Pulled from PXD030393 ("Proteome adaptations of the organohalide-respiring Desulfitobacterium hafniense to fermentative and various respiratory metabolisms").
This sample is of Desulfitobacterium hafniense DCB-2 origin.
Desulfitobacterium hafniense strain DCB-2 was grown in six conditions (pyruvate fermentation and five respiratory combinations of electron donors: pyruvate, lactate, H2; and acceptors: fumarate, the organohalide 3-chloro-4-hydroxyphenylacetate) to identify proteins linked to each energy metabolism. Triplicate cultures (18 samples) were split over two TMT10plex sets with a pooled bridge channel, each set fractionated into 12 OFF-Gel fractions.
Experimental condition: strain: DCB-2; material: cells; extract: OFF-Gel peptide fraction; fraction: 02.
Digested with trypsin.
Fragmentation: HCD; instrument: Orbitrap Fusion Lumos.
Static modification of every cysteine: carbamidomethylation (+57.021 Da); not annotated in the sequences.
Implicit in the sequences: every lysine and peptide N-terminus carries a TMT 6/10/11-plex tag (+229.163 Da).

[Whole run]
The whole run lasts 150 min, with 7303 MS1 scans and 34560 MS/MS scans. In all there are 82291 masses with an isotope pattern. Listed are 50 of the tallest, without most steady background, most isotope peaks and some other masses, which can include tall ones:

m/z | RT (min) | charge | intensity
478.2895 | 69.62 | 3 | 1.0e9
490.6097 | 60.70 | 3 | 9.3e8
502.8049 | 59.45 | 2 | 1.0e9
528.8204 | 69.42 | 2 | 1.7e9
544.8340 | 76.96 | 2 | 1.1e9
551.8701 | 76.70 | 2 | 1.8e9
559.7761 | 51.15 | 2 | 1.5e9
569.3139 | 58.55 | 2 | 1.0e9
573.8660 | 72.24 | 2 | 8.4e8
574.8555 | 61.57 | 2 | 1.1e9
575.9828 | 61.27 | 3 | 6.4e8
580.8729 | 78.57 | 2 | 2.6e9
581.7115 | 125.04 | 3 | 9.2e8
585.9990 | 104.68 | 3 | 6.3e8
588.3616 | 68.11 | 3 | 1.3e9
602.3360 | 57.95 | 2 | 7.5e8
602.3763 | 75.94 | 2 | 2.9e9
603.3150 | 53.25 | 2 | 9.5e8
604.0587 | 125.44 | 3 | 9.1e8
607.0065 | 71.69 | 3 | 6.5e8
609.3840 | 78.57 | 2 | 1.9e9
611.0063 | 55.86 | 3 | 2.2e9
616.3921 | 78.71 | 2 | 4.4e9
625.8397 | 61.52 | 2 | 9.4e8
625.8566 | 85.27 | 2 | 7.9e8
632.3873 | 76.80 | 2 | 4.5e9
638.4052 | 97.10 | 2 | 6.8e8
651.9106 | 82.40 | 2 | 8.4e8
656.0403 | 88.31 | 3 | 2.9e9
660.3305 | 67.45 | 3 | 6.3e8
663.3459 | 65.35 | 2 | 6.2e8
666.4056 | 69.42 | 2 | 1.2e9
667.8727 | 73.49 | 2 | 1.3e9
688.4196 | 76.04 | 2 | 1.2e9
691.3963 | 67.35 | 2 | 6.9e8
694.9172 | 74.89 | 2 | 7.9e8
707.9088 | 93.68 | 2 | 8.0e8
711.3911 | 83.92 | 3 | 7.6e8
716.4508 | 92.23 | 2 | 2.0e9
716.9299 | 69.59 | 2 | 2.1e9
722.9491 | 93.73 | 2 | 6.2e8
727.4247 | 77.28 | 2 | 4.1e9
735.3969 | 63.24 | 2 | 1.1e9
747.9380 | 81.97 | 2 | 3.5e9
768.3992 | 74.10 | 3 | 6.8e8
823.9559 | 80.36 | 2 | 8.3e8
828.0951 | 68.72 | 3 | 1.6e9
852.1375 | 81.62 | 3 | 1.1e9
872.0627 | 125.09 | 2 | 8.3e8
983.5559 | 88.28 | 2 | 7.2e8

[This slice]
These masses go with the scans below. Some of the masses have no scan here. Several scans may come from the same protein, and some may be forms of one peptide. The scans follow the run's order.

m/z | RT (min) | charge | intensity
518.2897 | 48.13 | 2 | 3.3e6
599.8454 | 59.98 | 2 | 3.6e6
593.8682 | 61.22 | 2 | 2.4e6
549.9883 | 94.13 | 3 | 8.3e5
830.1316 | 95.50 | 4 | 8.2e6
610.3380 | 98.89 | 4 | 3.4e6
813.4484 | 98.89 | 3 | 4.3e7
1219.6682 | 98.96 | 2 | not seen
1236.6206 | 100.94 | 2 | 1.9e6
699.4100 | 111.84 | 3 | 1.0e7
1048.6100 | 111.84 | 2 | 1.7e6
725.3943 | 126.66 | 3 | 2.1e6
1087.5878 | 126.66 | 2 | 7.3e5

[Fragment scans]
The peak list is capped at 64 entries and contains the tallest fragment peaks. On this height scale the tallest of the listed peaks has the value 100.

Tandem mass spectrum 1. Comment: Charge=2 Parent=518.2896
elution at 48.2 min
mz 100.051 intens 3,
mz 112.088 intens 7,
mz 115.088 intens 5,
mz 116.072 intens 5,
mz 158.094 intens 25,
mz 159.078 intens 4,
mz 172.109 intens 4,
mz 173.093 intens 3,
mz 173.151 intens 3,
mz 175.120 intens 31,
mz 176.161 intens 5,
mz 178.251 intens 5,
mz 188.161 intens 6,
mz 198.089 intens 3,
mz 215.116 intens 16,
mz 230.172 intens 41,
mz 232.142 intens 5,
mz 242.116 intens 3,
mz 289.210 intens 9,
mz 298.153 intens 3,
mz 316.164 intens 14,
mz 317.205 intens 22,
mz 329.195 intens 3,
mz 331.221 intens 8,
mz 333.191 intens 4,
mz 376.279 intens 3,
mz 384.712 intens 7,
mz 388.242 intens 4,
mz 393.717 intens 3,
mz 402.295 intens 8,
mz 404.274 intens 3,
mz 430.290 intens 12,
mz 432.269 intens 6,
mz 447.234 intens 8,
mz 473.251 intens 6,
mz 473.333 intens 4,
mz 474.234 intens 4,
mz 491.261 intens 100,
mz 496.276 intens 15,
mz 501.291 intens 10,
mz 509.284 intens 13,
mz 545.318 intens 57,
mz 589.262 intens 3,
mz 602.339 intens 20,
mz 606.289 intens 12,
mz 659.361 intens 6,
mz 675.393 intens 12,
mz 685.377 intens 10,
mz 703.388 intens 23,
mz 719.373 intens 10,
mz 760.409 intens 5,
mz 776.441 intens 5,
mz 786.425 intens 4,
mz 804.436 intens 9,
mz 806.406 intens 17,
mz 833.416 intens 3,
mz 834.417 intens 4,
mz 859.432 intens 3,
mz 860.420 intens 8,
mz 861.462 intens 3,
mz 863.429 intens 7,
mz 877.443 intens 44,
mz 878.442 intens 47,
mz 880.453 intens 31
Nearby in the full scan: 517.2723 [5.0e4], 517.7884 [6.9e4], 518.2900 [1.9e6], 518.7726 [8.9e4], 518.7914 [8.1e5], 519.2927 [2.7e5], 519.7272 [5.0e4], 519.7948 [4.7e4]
Rank 1: SIDGTTGR
Confidence in the match: very high
Close rivals: nothing close
From: Pyruvate, phosphate dikinase (Dhaf_4251, B8FUI7)
Peak labels: 491.261 = y5, 545.318 = b3, 230.172 = tag ion, 175.120 = y1, 158.094 = y1-NH3, 703.388 = b5, 317.205 = b1, 602.339 = b4, 215.116 = y2-NH3, 316.164 = y3-NH3, 509.284 = precursor-H2O 2+, 675.393 = a5, 430.290 = b2, 606.289 = y6, 685.377 = b5-H2O, 719.373 = y7, 289.210 = a1, 804.436 = b6, 402.295 = a2, 112.088 = imm R-NH3, 473.251 = y5-H2O, 776.441 = a6, 232.142 = y2, 333.191 = y3, 786.425 = b6-H2O, 474.234 = y5-NH3, 159.078 = internal-GT, 589.262 = y6-NH3, 861.462 = b7

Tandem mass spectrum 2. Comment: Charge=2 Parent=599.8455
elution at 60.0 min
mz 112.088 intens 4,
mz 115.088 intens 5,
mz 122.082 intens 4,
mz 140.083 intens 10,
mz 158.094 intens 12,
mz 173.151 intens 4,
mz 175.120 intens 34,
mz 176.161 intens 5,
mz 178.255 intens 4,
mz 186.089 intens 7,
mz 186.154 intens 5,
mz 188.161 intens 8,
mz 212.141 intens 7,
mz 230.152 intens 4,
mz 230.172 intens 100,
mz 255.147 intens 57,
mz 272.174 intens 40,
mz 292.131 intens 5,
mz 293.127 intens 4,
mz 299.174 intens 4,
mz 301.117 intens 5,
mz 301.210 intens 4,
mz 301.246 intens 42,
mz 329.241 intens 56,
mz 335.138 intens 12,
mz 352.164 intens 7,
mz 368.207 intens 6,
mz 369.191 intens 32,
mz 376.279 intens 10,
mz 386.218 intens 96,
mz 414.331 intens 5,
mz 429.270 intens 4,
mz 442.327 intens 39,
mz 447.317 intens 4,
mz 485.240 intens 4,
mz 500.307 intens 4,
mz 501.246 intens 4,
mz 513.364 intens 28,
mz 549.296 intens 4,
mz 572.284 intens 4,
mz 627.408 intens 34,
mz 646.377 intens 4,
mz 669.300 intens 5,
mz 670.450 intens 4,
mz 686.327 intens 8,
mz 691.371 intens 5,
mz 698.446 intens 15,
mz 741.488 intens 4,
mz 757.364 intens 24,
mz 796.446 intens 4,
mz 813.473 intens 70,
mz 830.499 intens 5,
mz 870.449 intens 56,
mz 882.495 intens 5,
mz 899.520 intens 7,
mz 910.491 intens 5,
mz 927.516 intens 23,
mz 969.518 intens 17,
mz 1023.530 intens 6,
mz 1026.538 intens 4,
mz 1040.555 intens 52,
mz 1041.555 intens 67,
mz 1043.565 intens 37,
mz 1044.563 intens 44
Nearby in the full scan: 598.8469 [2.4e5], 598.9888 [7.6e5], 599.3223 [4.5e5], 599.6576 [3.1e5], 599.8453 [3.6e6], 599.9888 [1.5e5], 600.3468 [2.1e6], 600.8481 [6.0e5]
Rank 1: VLANADNPR
Confidence in the match: very high
Close rivals: nothing close
From: Pyruvate, phosphate dikinase (Dhaf_4251, B8FUI7)
Peak labels: 230.172 = tag ion, 386.218 = y3, 813.473 = b6, 255.147 = y2-NH3, 870.449 = y8, 329.241 = b1, 301.246 = a1, 272.174 = y2, 442.327 = b2, 627.408 = b4, 175.120 = y1, 369.191 = y3-NH3, 513.364 = b3, 757.364 = y7, 927.516 = b7, 698.446 = b5, 158.094 = y1-NH3, 686.327 = y6, 899.520 = a7, 186.089 = internal-AN, 368.207 = y3-H2O, 910.491 = b7-NH3, 414.331 = a2, 669.300 = y6-NH3, 301.117 = internal-NAD, 112.088 = imm R-NH3, 572.284 = y5, 670.450 = a5, 501.246 = y4, 299.174 = internal-LAN, 796.446 = b6-NH3

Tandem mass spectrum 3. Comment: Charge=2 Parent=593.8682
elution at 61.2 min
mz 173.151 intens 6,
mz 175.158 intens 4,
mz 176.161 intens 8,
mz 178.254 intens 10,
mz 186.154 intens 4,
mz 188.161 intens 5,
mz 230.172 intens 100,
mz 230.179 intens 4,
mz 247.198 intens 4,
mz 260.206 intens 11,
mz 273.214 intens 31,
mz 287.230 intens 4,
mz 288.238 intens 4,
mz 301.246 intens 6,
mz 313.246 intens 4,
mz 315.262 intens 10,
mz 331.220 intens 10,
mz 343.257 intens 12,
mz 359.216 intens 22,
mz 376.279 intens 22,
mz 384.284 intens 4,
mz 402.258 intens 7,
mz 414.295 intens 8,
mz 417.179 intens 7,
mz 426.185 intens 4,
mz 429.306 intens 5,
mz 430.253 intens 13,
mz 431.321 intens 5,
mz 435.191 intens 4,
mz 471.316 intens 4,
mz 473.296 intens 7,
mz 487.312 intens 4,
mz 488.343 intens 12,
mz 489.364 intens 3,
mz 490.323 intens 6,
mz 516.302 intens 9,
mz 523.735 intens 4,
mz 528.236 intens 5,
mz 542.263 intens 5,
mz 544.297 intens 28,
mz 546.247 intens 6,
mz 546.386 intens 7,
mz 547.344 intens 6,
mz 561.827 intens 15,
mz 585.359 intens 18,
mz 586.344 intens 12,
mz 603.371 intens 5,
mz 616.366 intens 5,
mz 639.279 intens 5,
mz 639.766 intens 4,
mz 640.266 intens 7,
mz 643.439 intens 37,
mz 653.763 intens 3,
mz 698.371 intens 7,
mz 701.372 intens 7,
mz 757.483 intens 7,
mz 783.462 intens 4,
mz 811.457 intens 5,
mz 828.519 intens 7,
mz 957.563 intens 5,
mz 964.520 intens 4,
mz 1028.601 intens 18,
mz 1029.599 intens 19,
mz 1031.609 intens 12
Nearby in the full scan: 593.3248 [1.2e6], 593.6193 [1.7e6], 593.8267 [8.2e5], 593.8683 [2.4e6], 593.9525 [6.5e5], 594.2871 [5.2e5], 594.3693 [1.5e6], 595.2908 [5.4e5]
Rank 1: EANPGLK
Confidence in the match: very high
Close rivals: nothing close
From: Pyruvate, phosphate dikinase (Dhaf_4251, B8FUI7)
Peak labels: 230.172 = tag ion, 643.439 = y4, 544.297 = b3, 376.279 = y1, 359.216 = b1, 585.359 = precursor-NH3 2+, 430.253 = b2, 331.220 = a1, 516.302 = a3, 402.258 = a2, 698.371 = b5, 757.483 = y5, 546.386 = y3, 828.519 = y6, 811.457 = b6, 783.462 = a6, 489.364 = y2

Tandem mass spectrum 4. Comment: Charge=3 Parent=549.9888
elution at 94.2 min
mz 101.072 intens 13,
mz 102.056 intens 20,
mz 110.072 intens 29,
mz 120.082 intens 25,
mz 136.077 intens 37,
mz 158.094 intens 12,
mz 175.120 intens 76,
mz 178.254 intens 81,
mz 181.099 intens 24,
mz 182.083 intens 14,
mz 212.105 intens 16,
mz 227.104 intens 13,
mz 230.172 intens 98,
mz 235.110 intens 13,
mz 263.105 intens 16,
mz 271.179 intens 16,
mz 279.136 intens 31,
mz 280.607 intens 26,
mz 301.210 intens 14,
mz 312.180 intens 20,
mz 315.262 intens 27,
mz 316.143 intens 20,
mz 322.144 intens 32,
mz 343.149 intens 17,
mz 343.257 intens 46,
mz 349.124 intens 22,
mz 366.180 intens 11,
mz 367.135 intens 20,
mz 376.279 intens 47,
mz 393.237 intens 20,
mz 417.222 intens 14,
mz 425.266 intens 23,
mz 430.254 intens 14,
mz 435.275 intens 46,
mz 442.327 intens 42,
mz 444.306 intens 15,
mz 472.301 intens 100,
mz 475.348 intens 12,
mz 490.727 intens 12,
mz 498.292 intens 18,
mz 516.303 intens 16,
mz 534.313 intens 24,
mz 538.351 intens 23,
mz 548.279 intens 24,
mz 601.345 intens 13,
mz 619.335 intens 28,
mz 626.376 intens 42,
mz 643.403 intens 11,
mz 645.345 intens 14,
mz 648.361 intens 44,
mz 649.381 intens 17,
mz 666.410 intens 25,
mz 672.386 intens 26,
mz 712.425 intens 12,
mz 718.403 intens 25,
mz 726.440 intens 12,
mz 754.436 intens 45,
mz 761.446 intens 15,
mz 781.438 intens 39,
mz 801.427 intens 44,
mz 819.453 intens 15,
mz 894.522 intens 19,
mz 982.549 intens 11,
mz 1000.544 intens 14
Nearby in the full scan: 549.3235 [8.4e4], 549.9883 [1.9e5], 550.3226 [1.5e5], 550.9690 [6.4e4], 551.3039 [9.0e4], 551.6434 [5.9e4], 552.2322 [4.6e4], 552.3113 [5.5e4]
Rank 1: IEPGQLDQLLHR
Confidence in the match: very high
Close rivals: nothing close
From: Pyruvate, phosphate dikinase (Dhaf_4251, B8FUI7)
Peak labels: 472.301 = b2, 230.172 = tag ion, 175.120 = y1, 343.257 = b1, 754.436 = b5, 626.376 = b4, 781.438 = y6, 110.072 = imm H, 315.262 = a1, 666.410 = y5, 538.351 = y4, 425.266 = y3, 312.180 = y2, 102.056 = imm E, 894.522 = y7, 649.381 = y5-NH3, 444.306 = a2, 101.072 = imm Q, 158.094 = y1-NH3, 726.440 = a5, 982.549 = b7

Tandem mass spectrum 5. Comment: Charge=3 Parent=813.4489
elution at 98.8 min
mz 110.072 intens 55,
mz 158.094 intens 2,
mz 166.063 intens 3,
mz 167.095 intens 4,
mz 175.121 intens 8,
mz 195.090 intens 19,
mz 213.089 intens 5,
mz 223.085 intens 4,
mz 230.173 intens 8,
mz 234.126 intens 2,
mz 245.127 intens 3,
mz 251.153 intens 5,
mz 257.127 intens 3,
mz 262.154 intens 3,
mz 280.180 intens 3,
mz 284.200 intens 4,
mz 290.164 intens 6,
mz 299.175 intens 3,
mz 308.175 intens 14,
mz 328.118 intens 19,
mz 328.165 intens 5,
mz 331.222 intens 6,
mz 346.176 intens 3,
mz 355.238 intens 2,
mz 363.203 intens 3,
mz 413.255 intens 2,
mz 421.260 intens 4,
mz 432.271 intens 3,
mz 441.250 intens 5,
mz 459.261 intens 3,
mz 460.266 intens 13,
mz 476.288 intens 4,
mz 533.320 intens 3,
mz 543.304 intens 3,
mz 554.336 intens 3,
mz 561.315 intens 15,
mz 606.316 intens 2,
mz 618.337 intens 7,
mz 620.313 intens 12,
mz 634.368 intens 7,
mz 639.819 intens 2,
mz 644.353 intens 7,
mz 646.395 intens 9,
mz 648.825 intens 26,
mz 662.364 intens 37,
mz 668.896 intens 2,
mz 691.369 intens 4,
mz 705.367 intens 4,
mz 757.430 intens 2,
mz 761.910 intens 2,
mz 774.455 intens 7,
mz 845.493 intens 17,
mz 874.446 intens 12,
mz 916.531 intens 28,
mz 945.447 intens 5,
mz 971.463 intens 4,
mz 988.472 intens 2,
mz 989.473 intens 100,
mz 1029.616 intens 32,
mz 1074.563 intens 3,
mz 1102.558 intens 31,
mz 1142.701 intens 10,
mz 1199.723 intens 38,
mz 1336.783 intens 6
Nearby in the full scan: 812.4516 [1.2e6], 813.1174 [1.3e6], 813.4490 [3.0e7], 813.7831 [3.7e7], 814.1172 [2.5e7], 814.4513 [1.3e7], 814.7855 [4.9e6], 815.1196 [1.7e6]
Rank 1: TETTPDDIHGILAAQGILTSR
Confidence in the match: very high
Close rivals: nothing close
From: Pyruvate, phosphate dikinase (Dhaf_4251, B8FUI7)
Peak labels: 989.473 = b7, 110.072 = imm H, 1199.723 = y12, 662.364 = b4, 1029.616 = y10, 1102.558 = b8, 916.531 = y9, 648.825 = b10 2+, 195.090 = internal-HG, 328.118 = internal-PDD, 845.493 = y8, 561.315 = b3, 308.175 = internal-IHG, 460.266 = b2, 620.313 = b9 2+, 874.446 = b6, 1142.701 = y11, 646.395 = y6, 175.121 = y1, 230.173 = tag ion, 634.368 = a4, 774.455 = y7, 644.353 = b4-H2O, 1336.783 = y13, 331.222 = b1, 251.153 = internal-IH, 328.165 = internal-AAQG, 213.089 = internal-PD, 167.095 = internal-HG-CO, 476.288 = y4, 971.463 = b7-H2O, 284.200 = internal-GIL, 705.367 = b11 2+, 421.260 = internal-IHGI, 262.154 = y2, 363.203 = y3, 257.127 = internal-AQG, 299.175 = internal-QGI, 346.176 = y3-NH3, 432.271 = a2, 459.261 = y4-NH3, 543.304 = b3-H2O, 533.320 = a3, 245.127 = y2-NH3, 1074.563 = a8, 158.094 = y1-NH3, 668.896 = y13 2+, 761.910 = b12 2+, 355.238 = internal-GILA, 757.430 = y7-NH3, 639.819 = b10-H2O 2+

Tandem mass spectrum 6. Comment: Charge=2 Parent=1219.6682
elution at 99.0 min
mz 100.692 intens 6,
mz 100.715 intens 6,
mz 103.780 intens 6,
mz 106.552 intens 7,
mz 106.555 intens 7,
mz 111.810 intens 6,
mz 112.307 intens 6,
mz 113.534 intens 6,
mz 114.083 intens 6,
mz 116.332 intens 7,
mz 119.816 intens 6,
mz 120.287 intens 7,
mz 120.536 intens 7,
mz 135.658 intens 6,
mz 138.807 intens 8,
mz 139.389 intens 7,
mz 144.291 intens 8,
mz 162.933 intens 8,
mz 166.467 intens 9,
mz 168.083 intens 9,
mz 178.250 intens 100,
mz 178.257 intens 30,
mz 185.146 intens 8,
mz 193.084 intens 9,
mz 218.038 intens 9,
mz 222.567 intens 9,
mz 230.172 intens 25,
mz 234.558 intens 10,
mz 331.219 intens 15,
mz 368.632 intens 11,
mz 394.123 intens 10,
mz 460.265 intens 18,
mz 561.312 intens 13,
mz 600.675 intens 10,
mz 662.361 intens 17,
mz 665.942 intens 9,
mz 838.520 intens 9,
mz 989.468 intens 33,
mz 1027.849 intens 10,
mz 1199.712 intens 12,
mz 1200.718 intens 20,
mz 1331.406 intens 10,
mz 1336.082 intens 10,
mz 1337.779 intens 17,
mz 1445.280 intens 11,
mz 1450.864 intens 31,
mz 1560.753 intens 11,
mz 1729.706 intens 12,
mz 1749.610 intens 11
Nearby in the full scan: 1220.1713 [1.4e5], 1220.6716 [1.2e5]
The same neutral mass as scan 5, in a different charge state and at about the same time. Shared peaks include scan 5's b1, b2, b3, b4, b7 and y12.
Rank 1: TETTPDDIHGILAAQGILTSR
Confidence in the match: high
Close rivals: nothing close
From: Pyruvate, phosphate dikinase (Dhaf_4251, B8FUI7)
Peak labels: 989.468 = b7, 230.172 = tag ion, 460.265 = b2, 662.361 = b4, 331.219 = b1, 561.312 = b3, 1199.712 = y12

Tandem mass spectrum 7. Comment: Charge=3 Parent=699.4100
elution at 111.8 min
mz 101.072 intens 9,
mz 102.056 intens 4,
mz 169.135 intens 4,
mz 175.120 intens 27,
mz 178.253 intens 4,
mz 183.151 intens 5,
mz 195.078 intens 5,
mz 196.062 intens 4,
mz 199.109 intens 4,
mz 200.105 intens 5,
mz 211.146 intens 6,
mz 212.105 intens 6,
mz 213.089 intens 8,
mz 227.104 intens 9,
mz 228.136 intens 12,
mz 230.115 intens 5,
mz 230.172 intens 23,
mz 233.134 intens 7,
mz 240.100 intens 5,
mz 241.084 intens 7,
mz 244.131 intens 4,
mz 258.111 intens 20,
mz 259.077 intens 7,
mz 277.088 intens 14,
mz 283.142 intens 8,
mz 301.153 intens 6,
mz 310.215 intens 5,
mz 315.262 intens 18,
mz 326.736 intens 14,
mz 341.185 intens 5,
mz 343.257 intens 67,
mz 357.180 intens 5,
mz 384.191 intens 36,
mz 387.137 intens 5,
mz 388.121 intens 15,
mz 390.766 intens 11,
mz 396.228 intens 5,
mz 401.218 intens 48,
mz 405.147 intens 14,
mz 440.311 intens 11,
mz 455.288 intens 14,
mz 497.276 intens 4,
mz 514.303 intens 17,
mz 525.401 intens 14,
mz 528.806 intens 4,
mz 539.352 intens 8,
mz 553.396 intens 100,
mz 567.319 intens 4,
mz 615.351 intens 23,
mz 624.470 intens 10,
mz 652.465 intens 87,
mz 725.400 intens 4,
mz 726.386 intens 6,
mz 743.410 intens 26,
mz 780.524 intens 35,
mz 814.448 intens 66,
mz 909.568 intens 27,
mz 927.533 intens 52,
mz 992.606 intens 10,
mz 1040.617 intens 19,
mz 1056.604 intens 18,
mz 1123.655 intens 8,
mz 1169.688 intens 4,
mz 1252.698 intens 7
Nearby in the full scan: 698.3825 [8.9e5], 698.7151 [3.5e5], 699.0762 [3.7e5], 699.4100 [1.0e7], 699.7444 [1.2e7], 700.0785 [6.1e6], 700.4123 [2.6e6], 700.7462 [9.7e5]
Rank 1: IPIVQEM(+15.99)ILAQTLPER
Confidence in the match: very high
Close rivals: nothing close
From: Pyruvate, phosphate dikinase (Dhaf_4251, B8FUI7)
Peak labels: 553.396 = b3, 652.465 = b4, 343.257 = b1, 814.448 = y7, 927.533 = y8, 401.218 = y3, 384.191 = y3-NH3, 780.524 = b5, 175.120 = y1, 909.568 = b6, 743.410 = y6, 230.172 = tag ion, 615.351 = y5, 258.111 = internal-QE, 1040.617 = y9, 1056.604 = b7, 315.262 = a1, 514.303 = y4, 525.401 = a3, 277.088 = internal-EM(+15.99), 405.147 = internal-QEM(+15.99), 228.136 = internal-VQ, 440.311 = b2, 624.470 = a4, 992.606 = b7-CH4SO, 227.104 = internal-PE, 101.072 = imm Q, 1123.655 = y10-CH4SO, 283.142 = internal-AQT-H2O, 1252.698 = y11-CH4SO, 259.077 = internal-EM(+15.99)-H2O, 212.105 = internal-QT-H2O, 301.153 = internal-AQT, 726.386 = y6-NH3, 211.146 = internal-PI, 230.115 = internal-QT, 387.137 = internal-QEM(+15.99)-H2O, 357.180 = internal-VQE, 200.105 = internal-AQ, 183.151 = internal-PI-CO, 310.215 = internal-PIV, 240.100 = internal-QE-H2O, 725.400 = y6-H2O, 1169.688 = b8, 199.109 = internal-PE-CO, 567.319 = internal-PIVQE, 102.056 = imm E, 497.276 = y4-NH3

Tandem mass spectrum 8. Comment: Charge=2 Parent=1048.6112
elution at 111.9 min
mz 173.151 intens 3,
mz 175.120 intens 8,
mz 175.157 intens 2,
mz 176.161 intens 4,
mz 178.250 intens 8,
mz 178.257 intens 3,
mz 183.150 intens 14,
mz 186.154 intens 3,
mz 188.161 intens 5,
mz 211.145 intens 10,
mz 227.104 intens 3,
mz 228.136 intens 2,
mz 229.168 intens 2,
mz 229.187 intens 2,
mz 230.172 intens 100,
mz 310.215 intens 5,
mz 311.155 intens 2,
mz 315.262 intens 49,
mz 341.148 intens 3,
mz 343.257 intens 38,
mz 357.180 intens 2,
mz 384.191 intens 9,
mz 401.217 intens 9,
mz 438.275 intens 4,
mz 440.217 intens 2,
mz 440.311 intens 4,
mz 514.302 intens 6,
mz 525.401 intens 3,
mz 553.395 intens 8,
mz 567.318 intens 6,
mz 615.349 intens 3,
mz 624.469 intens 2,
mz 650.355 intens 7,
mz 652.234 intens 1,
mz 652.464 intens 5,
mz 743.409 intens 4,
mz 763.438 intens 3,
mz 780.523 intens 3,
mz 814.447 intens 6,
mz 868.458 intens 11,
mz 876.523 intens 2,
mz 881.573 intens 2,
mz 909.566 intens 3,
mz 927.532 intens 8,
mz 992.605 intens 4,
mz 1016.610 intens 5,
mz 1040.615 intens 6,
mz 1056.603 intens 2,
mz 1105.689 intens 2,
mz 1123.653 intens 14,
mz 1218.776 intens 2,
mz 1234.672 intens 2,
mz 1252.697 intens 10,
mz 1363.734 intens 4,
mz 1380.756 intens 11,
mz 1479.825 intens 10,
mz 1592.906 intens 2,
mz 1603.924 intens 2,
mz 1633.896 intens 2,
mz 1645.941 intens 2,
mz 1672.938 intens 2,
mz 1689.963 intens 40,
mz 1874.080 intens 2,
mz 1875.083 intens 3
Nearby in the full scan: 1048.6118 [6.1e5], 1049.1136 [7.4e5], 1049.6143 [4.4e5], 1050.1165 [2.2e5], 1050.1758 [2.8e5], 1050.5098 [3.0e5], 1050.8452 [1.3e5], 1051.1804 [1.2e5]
Same neutral mass as scan 7, in a different charge state and at about the same time. Shared peaks include scan 7's y1, y3, y4, y5, y6, y7, y8 and y9.
Rank 1: IPIVQEM(+15.99)ILAQTLPER
Confidence in the match: very high
Close rivals: nothing close
From: Pyruvate, phosphate dikinase (Dhaf_4251, B8FUI7)
Peak labels: 230.172 = tag ion, 315.262 = a1, 1689.963 = y15-CH4SO, 343.257 = b1, 1123.653 = y10-CH4SO, 1380.756 = y12-CH4SO, 1252.697 = y11-CH4SO, 1479.825 = y13-CH4SO, 401.217 = y3, 384.191 = y3-NH3, 175.120 = y1, 553.395 = b3, 927.532 = y8, 814.447 = y7, 1040.615 = y9, 514.302 = y4, 567.318 = internal-PIVQE, 310.215 = internal-PIV, 652.464 = b4, 1016.610 = precursor-CH4SO 2+, 743.409 = y6, 440.311 = b2, 438.275 = internal-PIVQ, 992.605 = b7-CH4SO, 780.523 = b5, 909.566 = b6, 525.401 = a3, 615.349 = y5, 1592.906 = y14-CH4SO, 624.469 = a4, 1105.689 = b8-CH4SO, 357.180 = internal-VQE, 881.573 = a6, 1056.603 = b7, 1218.776 = b9-CH4SO

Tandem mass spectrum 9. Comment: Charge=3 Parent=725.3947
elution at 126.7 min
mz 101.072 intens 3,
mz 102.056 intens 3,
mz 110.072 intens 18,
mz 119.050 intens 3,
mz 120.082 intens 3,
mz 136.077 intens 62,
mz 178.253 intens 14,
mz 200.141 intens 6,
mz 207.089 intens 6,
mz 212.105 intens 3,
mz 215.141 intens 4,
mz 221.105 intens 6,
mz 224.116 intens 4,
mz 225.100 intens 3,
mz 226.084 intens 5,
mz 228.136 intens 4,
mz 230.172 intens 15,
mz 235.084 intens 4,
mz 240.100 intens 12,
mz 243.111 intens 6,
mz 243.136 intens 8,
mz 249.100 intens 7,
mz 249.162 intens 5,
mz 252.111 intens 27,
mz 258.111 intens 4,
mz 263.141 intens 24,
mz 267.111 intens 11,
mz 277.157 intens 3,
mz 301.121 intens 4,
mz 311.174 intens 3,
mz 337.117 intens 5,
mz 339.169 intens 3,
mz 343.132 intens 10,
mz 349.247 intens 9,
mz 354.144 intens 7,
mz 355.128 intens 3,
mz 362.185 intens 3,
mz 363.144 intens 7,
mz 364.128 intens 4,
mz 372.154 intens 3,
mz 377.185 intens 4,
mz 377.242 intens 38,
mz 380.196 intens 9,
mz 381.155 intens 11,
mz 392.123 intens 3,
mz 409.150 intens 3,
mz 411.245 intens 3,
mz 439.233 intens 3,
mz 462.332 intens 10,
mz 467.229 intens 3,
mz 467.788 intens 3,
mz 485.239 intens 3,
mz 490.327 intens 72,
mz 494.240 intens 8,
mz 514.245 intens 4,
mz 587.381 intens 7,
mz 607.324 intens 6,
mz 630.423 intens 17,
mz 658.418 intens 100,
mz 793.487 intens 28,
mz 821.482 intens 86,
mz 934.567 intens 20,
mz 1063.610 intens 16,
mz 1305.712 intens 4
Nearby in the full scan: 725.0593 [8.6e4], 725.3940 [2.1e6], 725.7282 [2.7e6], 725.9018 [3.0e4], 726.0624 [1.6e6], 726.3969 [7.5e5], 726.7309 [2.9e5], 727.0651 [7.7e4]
Rank 1: FLPAYLEQNILEHNPF
Confidence in the match: very high
Close rivals: nothing close
From: Pyruvate, phosphate dikinase (Dhaf_4251, B8FUI7)
Peak labels: 658.418 = b4, 821.482 = b5, 490.327 = b2, 136.077 = imm Y, 377.242 = b1, 793.487 = a5, 252.111 = internal-HN, 263.141 = y2, 934.567 = b6, 110.072 = imm H, 630.423 = a4, 1063.610 = b7, 230.172 = tag ion, 240.100 = internal-EQ-H2O, 381.155 = internal-EHN, 267.111 = internal-EH, 462.332 = a2, 380.196 = internal-LEH, 349.247 = a1, 243.136 = internal-LE, 494.240 = internal-LEHN, 354.144 = internal-EQN-H2O, 587.381 = b3, 249.100 = internal-EH-H2O, 363.144 = internal-EHN-H2O, 200.141 = internal-NI-CO, 243.111 = internal-QN, 249.162 = internal-YL-CO, 1305.712 = b9, 215.141 = internal-LE-CO, 514.245 = y4, 228.136 = internal-NI, 224.116 = internal-HN-CO, 377.185 = y3, 258.111 = internal-EQ, 212.105 = internal-NP, 362.185 = internal-LEH-H2O, 277.157 = internal-YL, 485.239 = internal-LEQN, 372.154 = internal-EQN, 102.056 = imm E, 101.072 = imm Q, 120.082 = imm F

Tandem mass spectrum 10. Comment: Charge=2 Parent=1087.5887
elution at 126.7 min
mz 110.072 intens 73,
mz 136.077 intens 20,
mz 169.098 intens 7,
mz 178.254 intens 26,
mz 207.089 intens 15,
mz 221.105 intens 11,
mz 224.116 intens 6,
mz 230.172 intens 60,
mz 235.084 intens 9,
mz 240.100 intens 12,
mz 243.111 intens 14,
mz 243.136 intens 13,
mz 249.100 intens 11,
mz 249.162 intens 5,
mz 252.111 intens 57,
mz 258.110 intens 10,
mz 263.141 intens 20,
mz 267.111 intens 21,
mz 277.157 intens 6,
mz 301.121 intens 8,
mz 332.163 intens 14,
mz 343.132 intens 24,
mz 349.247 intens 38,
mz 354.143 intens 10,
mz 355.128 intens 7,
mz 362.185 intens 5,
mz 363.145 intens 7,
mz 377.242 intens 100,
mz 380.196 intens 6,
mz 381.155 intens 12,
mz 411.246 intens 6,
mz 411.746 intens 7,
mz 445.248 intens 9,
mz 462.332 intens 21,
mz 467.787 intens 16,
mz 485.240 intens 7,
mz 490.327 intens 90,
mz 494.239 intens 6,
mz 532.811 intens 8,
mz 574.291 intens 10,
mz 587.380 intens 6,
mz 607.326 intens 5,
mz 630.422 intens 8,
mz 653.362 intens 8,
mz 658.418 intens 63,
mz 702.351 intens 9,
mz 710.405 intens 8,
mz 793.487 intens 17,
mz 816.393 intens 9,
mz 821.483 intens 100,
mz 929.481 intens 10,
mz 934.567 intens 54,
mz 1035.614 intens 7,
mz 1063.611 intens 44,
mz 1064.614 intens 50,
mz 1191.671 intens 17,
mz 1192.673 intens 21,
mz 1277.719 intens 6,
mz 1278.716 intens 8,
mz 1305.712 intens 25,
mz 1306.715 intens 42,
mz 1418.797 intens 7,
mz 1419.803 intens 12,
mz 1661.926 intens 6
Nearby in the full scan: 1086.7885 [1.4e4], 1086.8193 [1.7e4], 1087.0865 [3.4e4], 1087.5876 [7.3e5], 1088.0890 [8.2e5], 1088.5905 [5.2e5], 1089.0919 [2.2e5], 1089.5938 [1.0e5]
Same neutral mass as scan 9, at another charge and at about the same time. Shared peaks include that scan's b2, b3, b4, b5, b6, b7, b9 and y2.
Rank 1: FLPAYLEQNILEHNPF
Confidence in the match: very high
Close rivals: nothing close
From: Pyruvate, phosphate dikinase (Dhaf_4251, B8FUI7)
Peak labels: 821.483 = b5, 377.242 = b1, 490.327 = b2, 110.072 = imm H, 658.418 = b4, 230.172 = tag ion, 252.111 = internal-HN, 934.567 = b6, 1064.614 = b7 isotope, 1063.611 = b7, 349.247 = a1, 1305.712 = b9, 462.332 = a2, 1192.673 = b8 isotope, 267.111 = internal-EH, 136.077 = imm Y, 263.141 = y2, 793.487 = a5, 1191.671 = b8, 243.111 = internal-QN, 332.163 = internal-PAY, 243.136 = internal-LE, 240.100 = internal-EQ-H2O, 381.155 = internal-EHN, 249.100 = internal-EH-H2O, 258.110 = internal-EQ, 574.291 = internal-PAYLE, 702.351 = internal-PAYLEQ, 445.248 = internal-LPAY, 630.422 = a4, 1278.716 = a9 isotope, 363.145 = internal-EHN-H2O, 1418.797 = b10, 169.098 = internal-PA, 1035.614 = a7, 485.240 = internal-LEQN, 1277.719 = a9, 224.116 = internal-HN-CO, 277.157 = internal-YL, 587.380 = b3, 494.239 = internal-LEHN, 380.196 = internal-LEH, 249.162 = internal-YL-CO, 362.185 = internal-LEH-H2O

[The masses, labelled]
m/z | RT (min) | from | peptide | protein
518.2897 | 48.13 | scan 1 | SIDGTTGR | Pyruvate, phosphate dikinase (B8FUI7)
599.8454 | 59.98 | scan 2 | VLANADNPR | Pyruvate, phosphate dikinase (B8FUI7)
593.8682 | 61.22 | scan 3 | EANPGLK | Pyruvate, phosphate dikinase (B8FUI7)
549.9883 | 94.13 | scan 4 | IEPGQLDQLLHR | Pyruvate, phosphate dikinase (B8FUI7)
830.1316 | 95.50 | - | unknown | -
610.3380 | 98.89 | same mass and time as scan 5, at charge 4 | TETTPDDIHGILAAQGILTSR | Pyruvate, phosphate dikinase (B8FUI7)
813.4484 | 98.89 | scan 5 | TETTPDDIHGILAAQGILTSR | Pyruvate, phosphate dikinase (B8FUI7)
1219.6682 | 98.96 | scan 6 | TETTPDDIHGILAAQGILTSR | Pyruvate, phosphate dikinase (B8FUI7)
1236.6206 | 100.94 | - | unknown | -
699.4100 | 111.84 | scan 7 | IPIVQEM(+15.99)ILAQTLPER | Pyruvate, phosphate dikinase (B8FUI7)
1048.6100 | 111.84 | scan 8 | IPIVQEM(+15.99)ILAQTLPER | Pyruvate, phosphate dikinase (B8FUI7)
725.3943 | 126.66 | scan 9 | FLPAYLEQNILEHNPF | Pyruvate, phosphate dikinase (B8FUI7)
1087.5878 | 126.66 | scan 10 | FLPAYLEQNILEHNPF | Pyruvate, phosphate dikinase (B8FUI7)

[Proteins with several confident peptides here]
- Scans 1, 2, 3, 4, 5, 6, 7, 8, 9 and 10: 7 peptides of Pyruvate, phosphate dikinase (Dhaf_4251, B8FUI7). These scans cover residues 368-379, 427-447, 495-502, 534-542, 570-585, 791-806 and 827-833 of its 882 residues.